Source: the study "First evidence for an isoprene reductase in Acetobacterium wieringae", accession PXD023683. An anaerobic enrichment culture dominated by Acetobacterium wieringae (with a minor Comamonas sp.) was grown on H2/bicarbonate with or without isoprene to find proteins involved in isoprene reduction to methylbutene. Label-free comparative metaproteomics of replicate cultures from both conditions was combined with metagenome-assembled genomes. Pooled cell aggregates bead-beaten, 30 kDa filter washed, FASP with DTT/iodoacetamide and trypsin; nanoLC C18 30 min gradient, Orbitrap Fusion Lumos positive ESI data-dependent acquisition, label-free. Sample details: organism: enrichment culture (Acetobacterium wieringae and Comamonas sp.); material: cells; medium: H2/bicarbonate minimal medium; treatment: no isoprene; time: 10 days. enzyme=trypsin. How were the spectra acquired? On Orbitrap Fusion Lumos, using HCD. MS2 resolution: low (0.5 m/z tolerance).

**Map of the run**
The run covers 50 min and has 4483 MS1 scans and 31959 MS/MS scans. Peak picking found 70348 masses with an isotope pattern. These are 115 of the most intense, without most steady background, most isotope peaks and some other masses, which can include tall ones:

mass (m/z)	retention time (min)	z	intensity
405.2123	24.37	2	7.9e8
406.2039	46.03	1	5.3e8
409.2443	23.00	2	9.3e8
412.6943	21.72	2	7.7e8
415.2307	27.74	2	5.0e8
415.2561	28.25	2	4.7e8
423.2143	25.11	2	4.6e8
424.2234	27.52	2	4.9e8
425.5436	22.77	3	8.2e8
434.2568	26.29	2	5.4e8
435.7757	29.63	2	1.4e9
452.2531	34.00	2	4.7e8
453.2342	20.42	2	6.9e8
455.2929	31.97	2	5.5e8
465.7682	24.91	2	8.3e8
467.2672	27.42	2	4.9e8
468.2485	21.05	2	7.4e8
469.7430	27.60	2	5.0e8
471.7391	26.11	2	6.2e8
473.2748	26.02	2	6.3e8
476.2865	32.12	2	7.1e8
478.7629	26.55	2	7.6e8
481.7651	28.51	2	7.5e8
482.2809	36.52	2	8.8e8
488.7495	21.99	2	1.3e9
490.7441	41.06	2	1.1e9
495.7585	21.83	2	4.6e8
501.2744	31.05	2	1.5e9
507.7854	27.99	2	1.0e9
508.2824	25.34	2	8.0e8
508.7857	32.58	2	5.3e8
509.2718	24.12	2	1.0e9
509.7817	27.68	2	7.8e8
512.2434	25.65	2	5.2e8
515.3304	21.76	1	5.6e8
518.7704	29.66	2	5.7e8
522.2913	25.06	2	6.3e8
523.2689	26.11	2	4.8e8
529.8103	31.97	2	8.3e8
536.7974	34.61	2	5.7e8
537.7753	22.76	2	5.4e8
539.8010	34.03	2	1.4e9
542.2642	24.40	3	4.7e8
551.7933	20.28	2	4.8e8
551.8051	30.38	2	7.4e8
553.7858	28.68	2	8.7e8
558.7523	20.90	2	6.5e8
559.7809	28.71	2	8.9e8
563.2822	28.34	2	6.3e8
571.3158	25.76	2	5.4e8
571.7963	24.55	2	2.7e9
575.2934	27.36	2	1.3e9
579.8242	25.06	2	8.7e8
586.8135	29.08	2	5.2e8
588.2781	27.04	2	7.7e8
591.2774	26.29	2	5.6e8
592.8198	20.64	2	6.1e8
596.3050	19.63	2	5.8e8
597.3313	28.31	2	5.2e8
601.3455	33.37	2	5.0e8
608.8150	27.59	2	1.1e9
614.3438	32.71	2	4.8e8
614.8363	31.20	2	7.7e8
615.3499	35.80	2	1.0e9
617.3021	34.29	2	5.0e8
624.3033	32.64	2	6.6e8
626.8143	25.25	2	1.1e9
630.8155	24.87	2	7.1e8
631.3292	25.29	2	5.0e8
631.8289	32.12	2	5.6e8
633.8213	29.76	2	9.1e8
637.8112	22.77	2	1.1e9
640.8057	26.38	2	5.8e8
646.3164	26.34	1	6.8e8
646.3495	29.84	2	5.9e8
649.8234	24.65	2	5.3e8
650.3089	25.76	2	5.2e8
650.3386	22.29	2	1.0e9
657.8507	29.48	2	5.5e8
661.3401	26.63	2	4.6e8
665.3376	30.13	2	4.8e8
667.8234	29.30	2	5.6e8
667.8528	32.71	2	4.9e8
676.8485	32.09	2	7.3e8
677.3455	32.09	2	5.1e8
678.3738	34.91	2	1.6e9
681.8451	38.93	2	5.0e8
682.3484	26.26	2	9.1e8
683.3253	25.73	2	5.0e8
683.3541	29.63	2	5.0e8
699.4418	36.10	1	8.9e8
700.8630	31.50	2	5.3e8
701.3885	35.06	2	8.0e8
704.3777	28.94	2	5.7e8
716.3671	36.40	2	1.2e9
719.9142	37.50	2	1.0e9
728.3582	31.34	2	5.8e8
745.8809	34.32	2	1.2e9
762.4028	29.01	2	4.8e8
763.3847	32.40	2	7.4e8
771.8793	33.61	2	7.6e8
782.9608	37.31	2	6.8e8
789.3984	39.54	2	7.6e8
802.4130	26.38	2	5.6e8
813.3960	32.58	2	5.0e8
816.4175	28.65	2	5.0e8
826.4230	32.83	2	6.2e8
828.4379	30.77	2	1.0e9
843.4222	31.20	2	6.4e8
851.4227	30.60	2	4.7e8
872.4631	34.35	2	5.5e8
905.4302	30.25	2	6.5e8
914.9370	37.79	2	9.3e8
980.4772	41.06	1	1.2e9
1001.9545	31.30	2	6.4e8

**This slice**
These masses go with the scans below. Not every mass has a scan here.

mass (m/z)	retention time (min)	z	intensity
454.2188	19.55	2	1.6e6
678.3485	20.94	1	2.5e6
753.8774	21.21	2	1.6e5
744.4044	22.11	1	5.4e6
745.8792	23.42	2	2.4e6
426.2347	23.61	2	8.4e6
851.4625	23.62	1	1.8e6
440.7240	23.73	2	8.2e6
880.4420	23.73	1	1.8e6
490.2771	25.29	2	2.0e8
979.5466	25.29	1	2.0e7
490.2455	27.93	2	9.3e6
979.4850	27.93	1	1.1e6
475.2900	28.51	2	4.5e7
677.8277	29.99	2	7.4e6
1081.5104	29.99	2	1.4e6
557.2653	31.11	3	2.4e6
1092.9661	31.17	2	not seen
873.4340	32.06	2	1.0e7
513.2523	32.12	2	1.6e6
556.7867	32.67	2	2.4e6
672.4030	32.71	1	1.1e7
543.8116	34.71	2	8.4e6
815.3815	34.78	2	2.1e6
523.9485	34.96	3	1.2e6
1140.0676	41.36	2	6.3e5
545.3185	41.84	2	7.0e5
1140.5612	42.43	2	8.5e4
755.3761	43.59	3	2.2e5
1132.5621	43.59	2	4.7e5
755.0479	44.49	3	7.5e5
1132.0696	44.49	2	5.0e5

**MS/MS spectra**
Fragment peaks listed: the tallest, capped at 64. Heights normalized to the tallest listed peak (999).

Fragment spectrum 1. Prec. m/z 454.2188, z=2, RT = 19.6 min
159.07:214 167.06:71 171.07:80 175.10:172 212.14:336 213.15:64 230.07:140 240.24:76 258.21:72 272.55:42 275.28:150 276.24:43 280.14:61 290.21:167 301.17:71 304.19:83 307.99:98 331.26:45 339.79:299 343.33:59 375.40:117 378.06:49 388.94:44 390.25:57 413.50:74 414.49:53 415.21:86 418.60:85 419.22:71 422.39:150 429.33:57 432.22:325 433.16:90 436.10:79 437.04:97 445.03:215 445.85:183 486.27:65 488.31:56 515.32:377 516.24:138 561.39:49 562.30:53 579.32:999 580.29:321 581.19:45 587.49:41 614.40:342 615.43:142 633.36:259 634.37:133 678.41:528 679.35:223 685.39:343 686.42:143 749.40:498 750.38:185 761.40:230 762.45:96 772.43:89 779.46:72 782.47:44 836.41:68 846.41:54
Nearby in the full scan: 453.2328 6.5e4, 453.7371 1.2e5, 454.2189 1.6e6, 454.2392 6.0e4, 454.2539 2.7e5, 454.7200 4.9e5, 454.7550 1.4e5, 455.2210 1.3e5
Putative IDs:
1. ASAVM(ox)QER (almost certain)
Peak assignments: {"b2": 159.07, "y1": 175.10, "b3-H2O": 212.14, "b3": 230.07, "y4^2+": 290.21, "a4": 301.17, "y2": 304.19, "y5^2+": 339.79, "y6^2+": 375.40, "y3-NH3": 415.21, "y3": 432.22, "y3 isotope": 433.16, "parent-H2O^2+": 445.03, "y4-NH3": 562.30, "y4": 579.32, "y4 isotope": 580.29, "y5": 678.41, "y5 isotope": 679.35, "y6": 749.40, "y6 isotope": 750.38, "y7": 836.41}

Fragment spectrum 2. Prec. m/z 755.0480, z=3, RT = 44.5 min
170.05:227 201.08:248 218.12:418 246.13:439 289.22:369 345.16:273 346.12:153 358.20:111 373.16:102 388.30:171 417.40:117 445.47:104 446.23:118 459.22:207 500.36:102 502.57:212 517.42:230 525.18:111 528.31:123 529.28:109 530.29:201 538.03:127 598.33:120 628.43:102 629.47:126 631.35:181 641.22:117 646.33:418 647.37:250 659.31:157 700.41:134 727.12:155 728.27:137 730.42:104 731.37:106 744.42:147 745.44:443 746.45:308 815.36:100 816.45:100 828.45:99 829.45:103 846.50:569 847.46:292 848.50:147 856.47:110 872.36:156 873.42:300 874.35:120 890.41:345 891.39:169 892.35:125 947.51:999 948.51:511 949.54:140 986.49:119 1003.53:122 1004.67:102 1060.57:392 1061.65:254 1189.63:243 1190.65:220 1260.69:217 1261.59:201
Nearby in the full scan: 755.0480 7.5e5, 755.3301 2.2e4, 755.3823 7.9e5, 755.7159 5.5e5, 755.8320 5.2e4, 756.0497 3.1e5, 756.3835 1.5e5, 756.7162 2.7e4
Putative IDs:
1. NMVNATMAGLAELTTVEEVAAK (almost certain)
Peak assignments: {"y2": 218.12, "b2": 246.13, "y3": 289.22, "b3": 345.16, "y4": 388.30, "b4": 459.22, "y5": 517.42, "b5": 530.29, "b11^2+": 538.03, "b6": 631.35, "y6": 646.33, "b13^2+": 659.31, "b14-H2O^2+": 700.41, "b7-H2O": 744.42, "y7": 745.44, "b8-H2O": 815.36, "y8-H2O": 828.45, "y8-NH3": 829.45, "y8": 846.50, "y8 isotope": 847.46, "b9-H2O": 872.36, "b9": 890.41, "b9 isotope": 891.39, "y9": 947.51, "y9 isotope": 948.51, "b10-NH3": 986.49, "b10": 1003.53, "y10": 1060.57, "y10 isotope": 1061.65, "y11": 1189.63, "y11 isotope": 1190.65, "y12": 1260.69, "y12 isotope": 1261.59}

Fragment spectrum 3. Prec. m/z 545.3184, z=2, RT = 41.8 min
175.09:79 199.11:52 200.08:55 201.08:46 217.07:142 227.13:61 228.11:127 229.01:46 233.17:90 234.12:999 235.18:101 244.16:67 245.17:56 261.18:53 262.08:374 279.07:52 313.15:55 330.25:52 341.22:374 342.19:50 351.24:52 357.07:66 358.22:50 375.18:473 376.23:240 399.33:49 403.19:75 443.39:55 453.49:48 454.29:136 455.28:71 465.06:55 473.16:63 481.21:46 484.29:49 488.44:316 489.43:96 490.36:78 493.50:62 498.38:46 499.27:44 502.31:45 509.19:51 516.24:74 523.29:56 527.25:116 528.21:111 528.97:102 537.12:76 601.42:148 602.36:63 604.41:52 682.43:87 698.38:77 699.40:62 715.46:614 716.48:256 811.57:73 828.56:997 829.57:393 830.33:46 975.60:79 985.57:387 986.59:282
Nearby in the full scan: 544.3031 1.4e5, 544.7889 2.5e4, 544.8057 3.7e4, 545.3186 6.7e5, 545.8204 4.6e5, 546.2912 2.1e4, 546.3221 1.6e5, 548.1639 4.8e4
Putative IDs:
1. NFLNILLDK (almost certain)
Peak assignments: {"a2": 234.12, "y2 or b2": 262.08, "b3 or y3": 375.18, "y4 or y8^2+": 488.44, "y5": 601.42, "b5": 602.36, "y6": 715.46, "y6 isotope": 716.48, "y7": 828.56, "y7 isotope": 829.57, "y8": 975.60}

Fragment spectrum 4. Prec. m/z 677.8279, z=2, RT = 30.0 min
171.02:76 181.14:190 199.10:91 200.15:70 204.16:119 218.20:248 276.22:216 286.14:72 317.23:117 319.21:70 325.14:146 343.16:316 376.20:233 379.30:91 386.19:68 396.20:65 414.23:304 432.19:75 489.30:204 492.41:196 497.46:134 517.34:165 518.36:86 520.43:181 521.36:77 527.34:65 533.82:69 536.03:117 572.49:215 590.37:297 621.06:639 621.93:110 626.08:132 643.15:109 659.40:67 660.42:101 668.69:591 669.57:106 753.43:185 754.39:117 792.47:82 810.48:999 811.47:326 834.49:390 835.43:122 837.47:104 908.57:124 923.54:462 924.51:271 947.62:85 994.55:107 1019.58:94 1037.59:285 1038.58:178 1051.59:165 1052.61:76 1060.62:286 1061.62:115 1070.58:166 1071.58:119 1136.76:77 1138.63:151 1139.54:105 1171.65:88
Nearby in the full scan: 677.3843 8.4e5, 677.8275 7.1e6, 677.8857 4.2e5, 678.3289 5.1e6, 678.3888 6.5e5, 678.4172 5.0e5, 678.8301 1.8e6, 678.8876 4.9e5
Putative IDs:
1. ESSGALGYTLGDGK (almost certain)
Peak assignments: {"b2-H2O": 199.10, "y2": 204.16, "a3": 276.22, "b3-H2O": 286.14, "y3": 319.21, "b4-H2O": 343.16, "y4": 376.20, "b5-H2O": 414.23, "b5": 432.19, "y5": 489.30, "a6": 517.34, "b6-H2O": 527.34, "y6": 590.37, "parent-H2O^2+": 668.69, "y7": 753.43, "y7 isotope": 754.39, "y8-H2O": 792.47, "y8": 810.48, "y8 isotope": 811.47, "y9": 923.54, "y9 isotope": 924.51, "y10": 994.55, "y11": 1051.59, "y11 isotope": 1052.61, "y12": 1138.63, "y12 isotope": 1139.54}

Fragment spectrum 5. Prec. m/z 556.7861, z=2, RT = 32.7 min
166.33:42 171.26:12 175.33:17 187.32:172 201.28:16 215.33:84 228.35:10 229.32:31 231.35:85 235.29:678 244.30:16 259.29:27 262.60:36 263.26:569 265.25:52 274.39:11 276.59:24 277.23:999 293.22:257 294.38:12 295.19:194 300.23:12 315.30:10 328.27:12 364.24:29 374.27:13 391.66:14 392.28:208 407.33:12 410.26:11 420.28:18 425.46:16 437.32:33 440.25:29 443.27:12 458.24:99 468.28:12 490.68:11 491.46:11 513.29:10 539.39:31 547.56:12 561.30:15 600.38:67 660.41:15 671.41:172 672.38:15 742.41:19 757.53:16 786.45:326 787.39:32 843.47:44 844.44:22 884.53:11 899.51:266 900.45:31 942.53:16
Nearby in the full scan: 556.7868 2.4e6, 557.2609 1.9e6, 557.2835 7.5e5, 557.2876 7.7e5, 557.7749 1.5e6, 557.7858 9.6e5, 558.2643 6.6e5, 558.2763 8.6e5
Putative IDs: none found

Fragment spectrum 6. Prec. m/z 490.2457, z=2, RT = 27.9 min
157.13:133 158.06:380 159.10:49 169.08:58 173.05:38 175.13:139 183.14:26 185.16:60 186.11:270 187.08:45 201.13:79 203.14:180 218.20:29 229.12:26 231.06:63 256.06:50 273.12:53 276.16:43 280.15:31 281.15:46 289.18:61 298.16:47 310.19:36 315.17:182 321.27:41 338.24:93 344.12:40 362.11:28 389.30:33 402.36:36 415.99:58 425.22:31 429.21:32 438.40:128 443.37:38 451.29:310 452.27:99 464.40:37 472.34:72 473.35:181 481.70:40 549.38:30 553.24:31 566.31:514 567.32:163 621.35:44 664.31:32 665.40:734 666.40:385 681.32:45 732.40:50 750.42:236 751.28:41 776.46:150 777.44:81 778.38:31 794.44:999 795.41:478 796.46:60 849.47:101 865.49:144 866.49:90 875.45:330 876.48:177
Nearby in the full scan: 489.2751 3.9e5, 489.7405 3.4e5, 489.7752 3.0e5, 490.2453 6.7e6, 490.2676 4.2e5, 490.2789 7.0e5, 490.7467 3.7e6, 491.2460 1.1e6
Putative IDs:
1. NAEVDLYR (almost certain)
Peak assignments: {"y1-H2O": 157.13, "a2": 158.06, "b2-NH3": 169.08, "y1": 175.13, "b2": 186.11, "b3-NH3": 298.16, "b3": 315.17, "y2-NH3": 321.27, "y2": 338.24, "y3": 451.29, "y3 isotope": 452.27, "y4-NH3": 549.38, "y4": 566.31, "y4 isotope": 567.32, "y5": 665.40, "y5 isotope": 666.40, "y6-H2O": 776.46, "y6": 794.44, "y6 isotope": 795.41, "y7": 865.49, "y7 isotope": 866.49}

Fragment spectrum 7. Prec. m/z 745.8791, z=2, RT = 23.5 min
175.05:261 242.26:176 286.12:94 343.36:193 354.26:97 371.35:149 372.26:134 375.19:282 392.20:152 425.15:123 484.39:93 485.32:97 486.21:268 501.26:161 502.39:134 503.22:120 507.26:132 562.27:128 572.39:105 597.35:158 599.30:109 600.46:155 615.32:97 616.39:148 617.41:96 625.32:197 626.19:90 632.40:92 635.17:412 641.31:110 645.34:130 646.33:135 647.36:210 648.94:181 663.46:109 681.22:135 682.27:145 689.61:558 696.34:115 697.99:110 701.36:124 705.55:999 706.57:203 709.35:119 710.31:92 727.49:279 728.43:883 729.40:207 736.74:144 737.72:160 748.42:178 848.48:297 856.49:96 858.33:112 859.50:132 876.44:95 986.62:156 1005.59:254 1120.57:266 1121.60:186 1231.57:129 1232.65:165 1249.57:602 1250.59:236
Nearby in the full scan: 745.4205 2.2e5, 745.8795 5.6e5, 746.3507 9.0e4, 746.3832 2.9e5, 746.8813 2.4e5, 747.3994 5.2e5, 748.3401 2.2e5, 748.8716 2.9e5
Putative IDs:
1. LKEDEQIKDNMK (almost certain)
Peak assignments: {"b2": 242.26, "a3": 343.36, "b3-NH3": 354.26, "b3": 371.35, "y3-NH3 or y6^2+": 375.19, "y3": 392.20, "b4": 486.21, "y4": 507.26, "b5-H2O": 597.35, "b5": 615.32, "y10^2+": 625.32, "y5": 635.17, "y11^2+": 689.61, "y6": 748.42, "b7": 856.49, "y7": 876.44, "y8": 1005.59, "y9": 1120.57, "y9 isotope": 1121.60, "y10-H2O": 1231.57, "y10": 1249.57, "y10 isotope": 1250.59}

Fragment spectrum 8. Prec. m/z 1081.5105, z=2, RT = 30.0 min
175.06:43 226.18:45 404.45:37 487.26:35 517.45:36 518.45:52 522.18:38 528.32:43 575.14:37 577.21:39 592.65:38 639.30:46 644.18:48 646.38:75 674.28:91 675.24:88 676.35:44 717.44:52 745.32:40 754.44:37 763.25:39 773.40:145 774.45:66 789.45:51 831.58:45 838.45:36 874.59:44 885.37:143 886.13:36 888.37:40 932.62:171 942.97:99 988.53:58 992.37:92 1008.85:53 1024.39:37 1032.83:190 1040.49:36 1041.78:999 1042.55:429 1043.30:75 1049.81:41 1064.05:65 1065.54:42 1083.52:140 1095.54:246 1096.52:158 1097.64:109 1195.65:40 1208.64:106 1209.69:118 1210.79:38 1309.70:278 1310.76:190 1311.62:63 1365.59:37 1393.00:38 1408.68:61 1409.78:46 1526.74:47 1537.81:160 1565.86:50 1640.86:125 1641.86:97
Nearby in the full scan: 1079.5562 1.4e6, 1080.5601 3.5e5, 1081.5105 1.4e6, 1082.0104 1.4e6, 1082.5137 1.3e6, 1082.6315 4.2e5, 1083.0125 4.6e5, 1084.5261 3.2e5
Putative IDs: unassigned

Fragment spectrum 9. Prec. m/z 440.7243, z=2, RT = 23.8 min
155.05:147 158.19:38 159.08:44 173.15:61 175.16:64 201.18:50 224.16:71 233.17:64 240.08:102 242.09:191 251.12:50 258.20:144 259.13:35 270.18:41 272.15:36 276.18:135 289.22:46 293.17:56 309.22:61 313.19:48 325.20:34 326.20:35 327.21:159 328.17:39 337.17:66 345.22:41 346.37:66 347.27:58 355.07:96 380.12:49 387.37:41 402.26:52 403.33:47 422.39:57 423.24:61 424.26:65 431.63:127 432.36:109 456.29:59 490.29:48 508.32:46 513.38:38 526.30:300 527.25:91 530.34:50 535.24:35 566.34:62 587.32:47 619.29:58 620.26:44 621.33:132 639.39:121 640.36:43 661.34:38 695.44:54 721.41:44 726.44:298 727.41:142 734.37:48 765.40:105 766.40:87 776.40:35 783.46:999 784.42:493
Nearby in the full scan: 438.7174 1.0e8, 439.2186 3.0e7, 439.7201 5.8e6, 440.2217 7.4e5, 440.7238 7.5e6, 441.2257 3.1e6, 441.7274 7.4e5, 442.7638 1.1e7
Putative IDs:
1. PGSISYEK (almost certain)
Peak assignments: {"b2": 155.05, "b3-H2O": 224.16, "b3": 242.09, "y2-H2O": 258.20, "y2": 276.18, "a4": 327.21, "b4-H2O": 337.17, "b5-H2O": 424.26, "parent-H2O^2+": 431.63, "y4-H2O": 508.32, "y4": 526.30, "y4 isotope": 527.25, "b6-H2O": 587.32, "y5-H2O": 621.33, "y5": 639.39, "y5 isotope": 640.36, "y6": 726.44, "y6 isotope": 727.41, "b7": 734.37, "y7-H2O": 765.40, "y7": 783.46, "y7 isotope": 784.42}

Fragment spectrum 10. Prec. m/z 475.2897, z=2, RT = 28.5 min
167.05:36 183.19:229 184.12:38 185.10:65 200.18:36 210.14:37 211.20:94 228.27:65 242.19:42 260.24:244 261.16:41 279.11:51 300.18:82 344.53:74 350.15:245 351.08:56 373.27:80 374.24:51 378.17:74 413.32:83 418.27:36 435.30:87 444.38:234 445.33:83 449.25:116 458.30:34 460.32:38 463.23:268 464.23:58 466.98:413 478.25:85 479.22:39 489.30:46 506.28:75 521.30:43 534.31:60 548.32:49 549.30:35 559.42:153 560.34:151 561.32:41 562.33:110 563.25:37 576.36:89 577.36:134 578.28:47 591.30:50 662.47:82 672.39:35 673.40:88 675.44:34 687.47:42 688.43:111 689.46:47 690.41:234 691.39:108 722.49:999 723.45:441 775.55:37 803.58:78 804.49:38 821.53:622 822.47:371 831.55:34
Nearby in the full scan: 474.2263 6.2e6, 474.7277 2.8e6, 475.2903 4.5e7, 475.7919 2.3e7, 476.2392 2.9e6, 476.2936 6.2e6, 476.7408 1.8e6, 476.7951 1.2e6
Putative IDs:
1. KVYDALLK (almost certain)
Peak assignments: {"a2": 200.18, "b2-H2O": 210.14, "b2-NH3": 211.20, "b2": 228.27, "y2": 260.24, "b3-H2O or y3": 373.27, "y4": 444.38, "y4 isotope": 445.33, "b4-NH3": 489.30, "b4": 506.28, "y5": 559.42, "b5": 577.36, "b5 isotope": 578.28, "a6": 662.47, "b6-H2O": 672.39, "b6-NH3": 673.40, "b6": 690.41, "b6 isotope": 691.39, "y6": 722.49, "y6 isotope": 723.45, "a7": 775.55, "y7": 821.53, "y7 isotope": 822.47}

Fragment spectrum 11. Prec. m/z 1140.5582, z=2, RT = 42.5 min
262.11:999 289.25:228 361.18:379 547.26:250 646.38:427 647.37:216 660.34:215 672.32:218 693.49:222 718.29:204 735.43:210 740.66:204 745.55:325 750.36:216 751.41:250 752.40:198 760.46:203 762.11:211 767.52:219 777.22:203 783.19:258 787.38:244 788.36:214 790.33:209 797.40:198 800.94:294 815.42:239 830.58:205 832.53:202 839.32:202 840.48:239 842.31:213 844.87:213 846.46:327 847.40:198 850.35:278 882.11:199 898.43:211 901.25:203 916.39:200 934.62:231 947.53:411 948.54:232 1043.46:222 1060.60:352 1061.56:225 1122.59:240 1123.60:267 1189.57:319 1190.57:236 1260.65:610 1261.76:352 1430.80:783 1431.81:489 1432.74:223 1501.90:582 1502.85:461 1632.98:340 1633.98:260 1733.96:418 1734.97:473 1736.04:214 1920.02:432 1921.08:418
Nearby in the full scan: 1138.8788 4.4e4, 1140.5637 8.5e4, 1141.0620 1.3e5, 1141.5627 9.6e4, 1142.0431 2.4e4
Against scan 2, this peptide measures about 16.98 Da heavier. The peaks in common include scan 2's y3, y6, y7, y8, y9, y10, y11 and y12. Shifted by that mass: that scan's b5 to 547.26.
Putative IDs:
1. NM(ox)VN(deam)ATMAGLAELTTVEEVAAK (highly likely)
Peak assignments: {"b2": 262.11, "y3": 289.25, "b3": 361.18, "b5": 547.26, "y6": 646.38, "y6 isotope": 647.37, "y7": 745.55, "y15^2+ or a7": 751.41, "y8": 846.46, "y8 isotope": 847.40, "b8": 850.35, "y9": 947.53, "y9 isotope": 948.54, "y10": 1060.60, "y10 isotope": 1061.56, "y11": 1189.57, "y11 isotope": 1190.57, "y12": 1260.65, "y12 isotope": 1261.76, "y14": 1430.80, "y14 isotope": 1431.81, "y15": 1501.90, "y15 isotope": 1502.85, "y16": 1632.98, "y16 isotope": 1633.98, "y17": 1733.96, "y17 isotope": 1734.97, "y19": 1920.02, "y19 isotope": 1921.08}

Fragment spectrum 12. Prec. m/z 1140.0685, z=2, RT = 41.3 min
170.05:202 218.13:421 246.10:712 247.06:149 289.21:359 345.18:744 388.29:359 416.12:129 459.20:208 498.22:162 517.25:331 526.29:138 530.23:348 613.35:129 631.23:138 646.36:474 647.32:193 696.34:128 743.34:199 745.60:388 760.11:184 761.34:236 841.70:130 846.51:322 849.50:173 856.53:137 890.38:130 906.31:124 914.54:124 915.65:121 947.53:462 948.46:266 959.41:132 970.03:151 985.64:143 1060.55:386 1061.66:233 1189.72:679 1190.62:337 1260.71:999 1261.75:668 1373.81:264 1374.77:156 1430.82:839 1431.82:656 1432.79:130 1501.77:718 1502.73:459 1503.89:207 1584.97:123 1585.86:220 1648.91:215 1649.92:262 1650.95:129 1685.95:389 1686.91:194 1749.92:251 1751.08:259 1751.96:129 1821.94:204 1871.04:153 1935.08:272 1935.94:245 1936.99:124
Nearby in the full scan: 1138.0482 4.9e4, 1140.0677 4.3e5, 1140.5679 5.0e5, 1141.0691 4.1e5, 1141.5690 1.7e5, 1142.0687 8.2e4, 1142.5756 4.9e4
Relative to scan 11, this peptide measures about 0.98 Da lighter. Recurring here: scan 11's y7, y8, y9, y10, y11, y12, y14 and y15.
Putative IDs:
1. NMVNATM(ox)AGLAELTTVEEVAAK (almost certain)
Peak assignments: {"y2 or a2": 218.13, "b2": 246.10, "y3": 289.21, "b3": 345.18, "y4": 388.29, "b4": 459.20, "y5": 517.25, "b5": 530.23, "b6-H2O": 613.35, "b6": 631.23, "y6": 646.36, "y6 isotope": 647.32, "y7": 745.60, "b7-NH3": 761.34, "y8": 846.51, "b8": 849.50, "b9": 906.31, "y9": 947.53, "y9 isotope": 948.46, "y10": 1060.55, "y10 isotope": 1061.66, "y11": 1189.72, "y11 isotope": 1190.62, "y12": 1260.71, "y12 isotope": 1261.75, "y13": 1373.81, "y13 isotope": 1374.77, "y14": 1430.82, "y14 isotope": 1431.82, "y15": 1501.77, "y15 isotope": 1502.73, "y16": 1648.91, "y16 isotope": 1649.92, "y17": 1749.92, "y17 isotope": 1751.08, "y19": 1935.08, "y19 isotope": 1935.94}

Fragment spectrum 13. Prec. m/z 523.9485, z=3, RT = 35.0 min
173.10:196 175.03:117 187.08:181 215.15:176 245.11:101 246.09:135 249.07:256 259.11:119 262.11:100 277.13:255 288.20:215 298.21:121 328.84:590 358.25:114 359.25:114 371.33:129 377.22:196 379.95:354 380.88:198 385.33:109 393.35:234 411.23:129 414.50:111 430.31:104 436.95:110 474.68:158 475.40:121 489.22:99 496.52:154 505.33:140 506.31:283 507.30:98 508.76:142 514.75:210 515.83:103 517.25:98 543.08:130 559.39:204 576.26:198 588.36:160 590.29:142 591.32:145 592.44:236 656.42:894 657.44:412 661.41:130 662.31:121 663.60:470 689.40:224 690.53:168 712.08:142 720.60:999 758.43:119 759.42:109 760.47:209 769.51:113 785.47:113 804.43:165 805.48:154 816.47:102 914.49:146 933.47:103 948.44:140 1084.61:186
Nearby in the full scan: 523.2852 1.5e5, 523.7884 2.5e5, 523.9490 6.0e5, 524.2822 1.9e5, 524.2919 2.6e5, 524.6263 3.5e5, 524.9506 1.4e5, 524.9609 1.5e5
Putative IDs:
1. TADVVGLDTMAHVIK (almost certain)
Peak assignments: {"b2": 173.10, "b3": 288.20, "b7^2+": 328.84, "y3": 359.25, "b9^2+": 436.95, "y4": 496.52, "y10^2+": 543.08, "y11^2+": 592.44, "b7": 656.42, "b7 isotope": 657.44, "y8": 914.49, "y10": 1084.61}

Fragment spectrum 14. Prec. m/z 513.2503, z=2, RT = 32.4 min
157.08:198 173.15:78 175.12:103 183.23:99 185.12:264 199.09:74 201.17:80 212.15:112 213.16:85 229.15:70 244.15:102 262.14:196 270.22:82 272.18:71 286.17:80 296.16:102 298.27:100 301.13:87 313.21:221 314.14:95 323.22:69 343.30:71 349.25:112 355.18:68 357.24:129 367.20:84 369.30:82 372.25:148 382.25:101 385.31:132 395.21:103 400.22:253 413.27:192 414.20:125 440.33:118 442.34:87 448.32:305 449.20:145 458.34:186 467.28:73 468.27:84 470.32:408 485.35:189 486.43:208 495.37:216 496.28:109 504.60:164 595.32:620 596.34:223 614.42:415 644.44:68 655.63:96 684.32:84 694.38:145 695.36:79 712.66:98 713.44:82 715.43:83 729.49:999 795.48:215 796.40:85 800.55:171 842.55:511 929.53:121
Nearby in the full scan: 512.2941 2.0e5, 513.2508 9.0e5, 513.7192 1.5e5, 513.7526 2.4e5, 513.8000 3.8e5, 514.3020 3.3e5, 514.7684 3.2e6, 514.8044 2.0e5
Putative IDs: unassigned

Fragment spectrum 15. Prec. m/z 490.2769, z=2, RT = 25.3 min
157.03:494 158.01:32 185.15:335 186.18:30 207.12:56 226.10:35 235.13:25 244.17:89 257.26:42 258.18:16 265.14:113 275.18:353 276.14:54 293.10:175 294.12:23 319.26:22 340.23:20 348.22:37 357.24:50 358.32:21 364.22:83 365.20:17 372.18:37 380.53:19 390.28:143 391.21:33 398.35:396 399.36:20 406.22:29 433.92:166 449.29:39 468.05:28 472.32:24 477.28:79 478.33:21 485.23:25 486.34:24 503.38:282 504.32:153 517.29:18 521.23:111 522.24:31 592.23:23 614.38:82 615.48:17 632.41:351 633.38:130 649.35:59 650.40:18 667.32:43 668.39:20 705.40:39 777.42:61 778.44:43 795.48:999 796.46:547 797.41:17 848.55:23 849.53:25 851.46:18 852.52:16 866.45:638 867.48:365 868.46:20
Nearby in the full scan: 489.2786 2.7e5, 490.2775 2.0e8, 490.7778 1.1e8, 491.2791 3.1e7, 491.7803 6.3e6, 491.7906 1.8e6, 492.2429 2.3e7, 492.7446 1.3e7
Putative IDs:
1. LAYEIDKK (almost certain)
Peak assignments: {"a2": 157.03, "b2": 185.15, "y2-H2O": 257.26, "y2": 275.18, "b3": 348.22, "y3-H2O": 372.18, "y3": 390.28, "y3 isotope": 391.21, "y6^2+": 398.35, "y7^2+": 433.92, "a4": 449.29, "b4": 477.28, "b4 isotope": 478.33, "y4": 503.38, "y5-H2O": 614.38, "y5-H2O isotope": 615.48, "y5": 632.41, "y5 isotope": 633.38, "b6": 705.40, "y6-H2O": 777.42, "y6": 795.48, "y6 isotope": 796.46, "y7-H2O": 848.55, "y7-NH3": 849.53, "y7": 866.45, "y7 isotope": 867.48}

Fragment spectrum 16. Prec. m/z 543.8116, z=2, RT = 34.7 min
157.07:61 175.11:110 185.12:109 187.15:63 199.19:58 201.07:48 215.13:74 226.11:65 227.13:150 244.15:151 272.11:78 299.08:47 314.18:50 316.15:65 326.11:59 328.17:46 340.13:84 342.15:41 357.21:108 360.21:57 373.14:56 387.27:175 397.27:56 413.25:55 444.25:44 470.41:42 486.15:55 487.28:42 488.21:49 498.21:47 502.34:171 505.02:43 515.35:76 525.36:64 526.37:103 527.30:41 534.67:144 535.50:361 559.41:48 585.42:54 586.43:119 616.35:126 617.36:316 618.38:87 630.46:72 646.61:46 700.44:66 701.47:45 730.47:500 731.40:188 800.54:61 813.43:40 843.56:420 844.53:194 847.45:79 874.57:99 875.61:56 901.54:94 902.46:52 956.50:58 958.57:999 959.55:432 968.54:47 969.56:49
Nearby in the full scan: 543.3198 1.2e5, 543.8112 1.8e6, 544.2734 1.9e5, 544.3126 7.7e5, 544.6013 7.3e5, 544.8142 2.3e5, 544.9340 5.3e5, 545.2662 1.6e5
Putative IDs:
1. KDILDDLVR (almost certain)
Peak assignments: {"y1-H2O": 157.07, "y1": 175.11, "b2-H2O": 226.11, "b2-NH3": 227.13, "b2": 244.15, "b3-NH3": 340.13, "b3": 357.21, "y3": 387.27, "b4": 470.41, "y4": 502.34, "parent-H2O^2+": 534.67, "b5": 585.42, "y5": 617.36, "y5 isotope": 618.38, "b6": 700.44, "y6": 730.47, "y6 isotope": 731.40, "b7": 813.43, "y7": 843.56, "y7 isotope": 844.53, "y8": 958.57, "y8 isotope": 959.55}

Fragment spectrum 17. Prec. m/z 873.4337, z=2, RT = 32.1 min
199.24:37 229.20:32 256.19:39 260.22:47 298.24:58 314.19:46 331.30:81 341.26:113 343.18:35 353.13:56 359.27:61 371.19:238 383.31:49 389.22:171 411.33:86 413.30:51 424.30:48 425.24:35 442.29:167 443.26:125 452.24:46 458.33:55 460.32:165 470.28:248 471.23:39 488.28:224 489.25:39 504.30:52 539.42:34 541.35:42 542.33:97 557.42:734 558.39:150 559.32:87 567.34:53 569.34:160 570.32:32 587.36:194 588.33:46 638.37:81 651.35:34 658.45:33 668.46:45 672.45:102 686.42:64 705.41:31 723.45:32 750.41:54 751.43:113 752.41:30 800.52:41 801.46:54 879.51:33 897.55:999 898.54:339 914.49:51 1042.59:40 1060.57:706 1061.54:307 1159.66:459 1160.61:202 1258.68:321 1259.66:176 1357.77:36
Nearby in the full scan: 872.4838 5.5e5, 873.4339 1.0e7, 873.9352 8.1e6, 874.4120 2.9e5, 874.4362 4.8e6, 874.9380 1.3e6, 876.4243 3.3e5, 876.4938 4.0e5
Putative IDs:
1. EGSDVVVYPQDPEALK (almost certain)
Peak assignments: {"b3-H2O": 256.19, "y2": 260.22, "y3-NH3": 314.19, "y3": 331.30, "b4-H2O": 371.19, "b4": 389.22, "y4-H2O": 442.29, "y4": 460.32, "b5-H2O": 470.28, "b5": 488.28, "b5 isotope": 489.25, "y5-H2O": 539.42, "y5": 557.42, "y5 isotope": 558.39, "b6-H2O": 569.34, "b6": 587.36, "b6 isotope": 588.33, "a7": 658.45, "b7-H2O": 668.46, "y6": 672.45, "b7": 686.42, "y7": 800.52, "y8-H2O": 879.51, "y8": 897.55, "y8 isotope": 898.54, "y9-H2O": 1042.59, "y9": 1060.57, "y9 isotope": 1061.54, "y10": 1159.66, "y10 isotope": 1160.61, "y11": 1258.68, "y11 isotope": 1259.66, "y12": 1357.77}

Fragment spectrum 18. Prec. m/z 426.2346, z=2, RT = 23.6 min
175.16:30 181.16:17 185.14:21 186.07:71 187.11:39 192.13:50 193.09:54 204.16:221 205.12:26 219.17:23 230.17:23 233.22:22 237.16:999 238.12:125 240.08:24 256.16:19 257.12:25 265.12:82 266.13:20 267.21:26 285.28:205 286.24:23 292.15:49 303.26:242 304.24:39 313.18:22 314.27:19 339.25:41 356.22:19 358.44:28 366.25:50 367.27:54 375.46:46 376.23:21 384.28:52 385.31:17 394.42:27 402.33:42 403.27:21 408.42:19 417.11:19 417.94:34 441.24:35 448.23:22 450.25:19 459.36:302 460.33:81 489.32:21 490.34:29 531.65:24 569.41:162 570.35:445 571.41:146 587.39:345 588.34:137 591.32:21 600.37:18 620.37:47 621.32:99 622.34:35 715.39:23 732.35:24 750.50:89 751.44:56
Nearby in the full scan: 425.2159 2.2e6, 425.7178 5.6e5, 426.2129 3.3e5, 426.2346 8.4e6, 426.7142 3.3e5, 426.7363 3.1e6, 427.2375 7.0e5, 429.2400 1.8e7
Putative IDs:
1. TYQGVVGK (highly likely)
Peak assignments: {"y2": 204.16, "a2": 237.16, "b2": 265.12, "y3-H2O": 285.28, "y3": 303.26, "y4-H2O": 384.28, "y4": 402.33, "b4": 450.25, "y5": 459.36, "y5 isotope": 460.33, "y6-H2O": 569.41, "y6-NH3": 570.35, "y6-NH3 isotope": 571.41, "y6": 587.39, "y6 isotope": 588.34, "a6": 620.37, "y7": 750.50, "y7 isotope": 751.44}

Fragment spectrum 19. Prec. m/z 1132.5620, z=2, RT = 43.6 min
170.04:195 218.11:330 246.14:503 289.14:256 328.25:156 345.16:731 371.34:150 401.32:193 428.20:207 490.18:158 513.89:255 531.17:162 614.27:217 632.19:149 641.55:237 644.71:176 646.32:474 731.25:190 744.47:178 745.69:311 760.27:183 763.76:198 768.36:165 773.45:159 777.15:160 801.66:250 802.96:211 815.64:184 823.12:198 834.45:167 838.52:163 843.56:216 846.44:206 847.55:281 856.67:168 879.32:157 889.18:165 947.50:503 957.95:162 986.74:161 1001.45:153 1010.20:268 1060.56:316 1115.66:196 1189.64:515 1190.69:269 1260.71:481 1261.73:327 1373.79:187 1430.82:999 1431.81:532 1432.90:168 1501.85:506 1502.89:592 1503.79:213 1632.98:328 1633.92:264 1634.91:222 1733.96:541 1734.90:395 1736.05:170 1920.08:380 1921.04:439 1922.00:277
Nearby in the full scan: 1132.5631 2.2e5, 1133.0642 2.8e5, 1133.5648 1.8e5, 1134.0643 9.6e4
Relative to scan 2, the neutral mass is about 0.99 Da heavier. Recurring here: scan 2's b3, y3, y6, y8, y9, y10, y11 and y12.
Putative IDs:
1. NMVN(deam)ATMAGLAELTTVEEVAAK (highly likely)
Peak assignments: {"a2 or y2": 218.11, "b2": 246.14, "y3": 289.14, "b3-NH3": 328.25, "b3": 345.16, "y4-NH3": 371.34, "b5": 531.17, "b6-H2O": 614.27, "b6": 632.19, "y6": 646.32, "b8": 834.45, "y8": 846.44, "y9": 947.50, "y20^2+": 1010.20, "y10": 1060.56, "y11": 1189.64, "y11 isotope": 1190.69, "y12": 1260.71, "y12 isotope": 1261.73, "y13": 1373.79, "y14": 1430.82, "y14 isotope": 1431.81, "y15": 1501.85, "y15 isotope": 1502.89, "y16": 1632.98, "y16 isotope": 1633.92, "y17": 1733.96, "y17 isotope": 1734.90, "y19": 1920.08, "y19 isotope": 1921.04}

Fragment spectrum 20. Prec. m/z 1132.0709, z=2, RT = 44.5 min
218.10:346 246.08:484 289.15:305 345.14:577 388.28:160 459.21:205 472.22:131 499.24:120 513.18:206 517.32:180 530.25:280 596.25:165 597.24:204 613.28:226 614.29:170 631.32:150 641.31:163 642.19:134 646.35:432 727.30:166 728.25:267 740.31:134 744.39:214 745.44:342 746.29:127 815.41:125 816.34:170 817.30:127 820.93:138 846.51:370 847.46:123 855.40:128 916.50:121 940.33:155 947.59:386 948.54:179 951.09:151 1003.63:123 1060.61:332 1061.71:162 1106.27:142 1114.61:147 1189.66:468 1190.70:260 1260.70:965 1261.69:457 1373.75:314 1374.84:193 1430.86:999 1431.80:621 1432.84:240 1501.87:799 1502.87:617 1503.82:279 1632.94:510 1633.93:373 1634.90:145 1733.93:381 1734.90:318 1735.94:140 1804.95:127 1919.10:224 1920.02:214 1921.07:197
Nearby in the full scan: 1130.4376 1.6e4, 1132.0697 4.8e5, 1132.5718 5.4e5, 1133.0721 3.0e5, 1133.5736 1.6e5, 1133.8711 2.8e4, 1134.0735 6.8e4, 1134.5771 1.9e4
The same neutral mass as scan 2, in a different charge state and at about the same time. Shared peaks include that scan's y5, y6, y7, y8, y9, y10, y11 and y12.
Putative IDs:
1. NMVNATMAGLAELTTVEEVAAK (almost certain)
Peak assignments: {"a2 or y2": 218.10, "b2": 246.08, "y3": 289.15, "b3": 345.14, "y4": 388.28, "b4": 459.21, "y5-H2O": 499.24, "b5-NH3": 513.18, "y5": 517.32, "b5": 530.25, "b6-H2O": 613.28, "b6": 631.32, "y6": 646.35, "b7-H2O": 744.39, "y7": 745.44, "y7 isotope": 746.29, "b8-H2O": 815.41, "b8-NH3": 816.34, "y8": 846.51, "y8 isotope": 847.46, "y9": 947.59, "y9 isotope": 948.54, "y19-H2O^2+": 951.09, "b10": 1003.63, "y10": 1060.61, "y10 isotope": 1061.71, "y11": 1189.66, "y11 isotope": 1190.70, "y12": 1260.70, "y12 isotope": 1261.69, "y13": 1373.75, "y13 isotope": 1374.84, "y14": 1430.86, "y14 isotope": 1431.80, "y15": 1501.87, "y15 isotope": 1502.87, "y16": 1632.94, "y16 isotope": 1633.93, "y17": 1733.93, "y17 isotope": 1734.90, "y18": 1804.95, "y19": 1919.10, "y19 isotope": 1920.02}

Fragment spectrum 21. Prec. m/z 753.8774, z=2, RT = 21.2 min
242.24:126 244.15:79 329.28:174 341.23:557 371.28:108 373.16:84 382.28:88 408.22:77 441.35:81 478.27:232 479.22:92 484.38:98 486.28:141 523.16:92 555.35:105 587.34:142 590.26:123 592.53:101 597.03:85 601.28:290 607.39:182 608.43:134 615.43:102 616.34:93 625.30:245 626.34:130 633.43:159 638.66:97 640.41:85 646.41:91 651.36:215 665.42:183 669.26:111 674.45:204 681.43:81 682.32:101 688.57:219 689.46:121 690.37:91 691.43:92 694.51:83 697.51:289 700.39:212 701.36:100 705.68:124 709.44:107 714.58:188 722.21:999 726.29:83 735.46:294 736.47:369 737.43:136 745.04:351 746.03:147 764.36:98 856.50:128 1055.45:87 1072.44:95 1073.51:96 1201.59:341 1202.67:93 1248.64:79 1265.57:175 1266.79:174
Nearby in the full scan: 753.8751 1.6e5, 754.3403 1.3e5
Against scan 7, this peptide measures about 16.00 Da heavier. Shared peaks include that scan's b2, b3, b4, b5 and b7. Moved by the same mass: scan 7's y3 to 408.22, y4 to 523.16, y5 to 651.36, y6 to 764.36, y10 to 1265.57.
Putative IDs:
1. LKEDEQIKDNM(ox)K (almost certain)
Peak assignments: {"b2": 242.24, "b3": 371.28, "y3": 408.22, "b4": 486.28, "y4": 523.16, "a5": 587.34, "b5": 615.43, "y10^2+ or y5-H2O": 633.43, "y5": 651.36, "y11^2+": 697.51, "b6-NH3": 726.29, "parent-H2O^2+": 745.04, "y6": 764.36, "b7": 856.50, "y10-NH3": 1248.64, "y10": 1265.57}

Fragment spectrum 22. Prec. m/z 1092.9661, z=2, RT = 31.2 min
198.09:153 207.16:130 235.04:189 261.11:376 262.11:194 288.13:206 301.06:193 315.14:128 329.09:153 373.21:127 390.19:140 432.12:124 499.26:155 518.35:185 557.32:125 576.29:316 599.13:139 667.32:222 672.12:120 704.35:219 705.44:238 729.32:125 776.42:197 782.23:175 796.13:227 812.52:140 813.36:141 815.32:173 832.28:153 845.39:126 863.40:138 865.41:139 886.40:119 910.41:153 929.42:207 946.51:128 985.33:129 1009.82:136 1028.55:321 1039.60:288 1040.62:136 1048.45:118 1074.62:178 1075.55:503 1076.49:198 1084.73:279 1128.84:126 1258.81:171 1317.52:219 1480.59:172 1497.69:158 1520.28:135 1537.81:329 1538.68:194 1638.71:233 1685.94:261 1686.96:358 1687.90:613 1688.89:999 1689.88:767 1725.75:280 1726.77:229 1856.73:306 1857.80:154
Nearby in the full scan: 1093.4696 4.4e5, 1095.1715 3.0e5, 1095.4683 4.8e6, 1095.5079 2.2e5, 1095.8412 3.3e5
Putative IDs:
1. GSAIMSTGYYDEKDMETMR (almost certain)
Peak assignments: {"b3-H2O": 198.09, "y2-H2O": 288.13, "b4": 329.09, "y3-NH3": 390.19, "a5": 432.12, "y4-H2O": 518.35, "y5": 667.32, "b8": 705.44, "y6": 782.23, "y14^2+": 863.40, "y7": 910.41, "y8": 1039.60, "y8 isotope": 1040.62, "y10": 1317.52, "y11": 1480.59, "y12": 1537.81, "y12 isotope": 1538.68, "y13": 1638.71, "y14": 1725.75, "y14 isotope": 1726.77, "y15": 1856.73, "y15 isotope": 1857.80}

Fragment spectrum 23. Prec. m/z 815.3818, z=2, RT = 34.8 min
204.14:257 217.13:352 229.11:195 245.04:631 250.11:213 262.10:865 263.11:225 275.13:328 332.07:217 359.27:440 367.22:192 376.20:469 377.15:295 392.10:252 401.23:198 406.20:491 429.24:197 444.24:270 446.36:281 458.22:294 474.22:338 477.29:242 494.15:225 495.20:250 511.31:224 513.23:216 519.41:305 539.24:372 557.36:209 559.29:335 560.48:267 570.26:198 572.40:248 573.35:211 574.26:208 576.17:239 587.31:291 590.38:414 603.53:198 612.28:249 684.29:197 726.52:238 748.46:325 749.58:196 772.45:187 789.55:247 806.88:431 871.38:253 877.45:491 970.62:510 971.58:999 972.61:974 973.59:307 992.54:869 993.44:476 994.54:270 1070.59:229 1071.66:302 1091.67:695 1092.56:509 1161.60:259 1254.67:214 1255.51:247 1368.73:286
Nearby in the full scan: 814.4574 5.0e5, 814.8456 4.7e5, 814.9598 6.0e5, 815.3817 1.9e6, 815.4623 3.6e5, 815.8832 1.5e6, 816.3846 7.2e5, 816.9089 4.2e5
Putative IDs:
1. FNNYVDESAALMAGK (almost certain)
Peak assignments: {"y2": 204.14, "b2-NH3": 245.04, "b2": 262.10, "y3": 275.13, "b3-NH3": 359.27, "b3": 376.20, "y4": 406.20, "a4": 511.31, "y5": 519.41, "b4": 539.24, "y6-H2O": 572.40, "y6": 590.38, "y8": 748.46, "y8 isotope": 749.58, "parent-H2O^2+": 806.88, "y9": 877.45, "y10": 992.54, "y10 isotope": 993.44, "y11": 1091.67, "y11 isotope": 1092.56, "y12": 1254.67, "y13": 1368.73}

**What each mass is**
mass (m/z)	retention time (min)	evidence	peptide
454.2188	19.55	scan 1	ASAVM(ox)QER
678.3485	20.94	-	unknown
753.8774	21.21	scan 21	LKEDEQIKDNM(ox)K
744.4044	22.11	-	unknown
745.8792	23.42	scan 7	LKEDEQIKDNMK
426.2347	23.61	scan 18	TYQGVVGK
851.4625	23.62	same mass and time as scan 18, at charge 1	TYQGVVGK
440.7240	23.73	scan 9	PGSISYEK
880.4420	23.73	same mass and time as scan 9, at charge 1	PGSISYEK
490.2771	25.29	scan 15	LAYEIDKK
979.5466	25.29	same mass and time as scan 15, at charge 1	LAYEIDKK
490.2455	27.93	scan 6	NAEVDLYR
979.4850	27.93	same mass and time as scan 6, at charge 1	NAEVDLYR
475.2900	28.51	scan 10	KVYDALLK
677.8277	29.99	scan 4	ESSGALGYTLGDGK
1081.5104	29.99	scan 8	unknown
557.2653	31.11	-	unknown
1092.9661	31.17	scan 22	GSAIMSTGYYDEKDMETMR
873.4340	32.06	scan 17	EGSDVVVYPQDPEALK
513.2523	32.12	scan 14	unknown
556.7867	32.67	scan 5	unknown
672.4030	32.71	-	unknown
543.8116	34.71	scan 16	KDILDDLVR
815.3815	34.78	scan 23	FNNYVDESAALMAGK
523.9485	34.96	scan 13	TADVVGLDTMAHVIK
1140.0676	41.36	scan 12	NMVNATM(ox)AGLAELTTVEEVAAK
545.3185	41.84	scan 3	NFLNILLDK
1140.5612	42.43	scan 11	NM(ox)VN(deam)ATMAGLAELTTVEEVAAK
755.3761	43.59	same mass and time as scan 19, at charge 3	NMVN(deam)ATMAGLAELTTVEEVAAK
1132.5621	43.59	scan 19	NMVN(deam)ATMAGLAELTTVEEVAAK
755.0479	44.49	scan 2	NMVNATMAGLAELTTVEEVAAK
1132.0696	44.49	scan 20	NMVNATMAGLAELTTVEEVAAK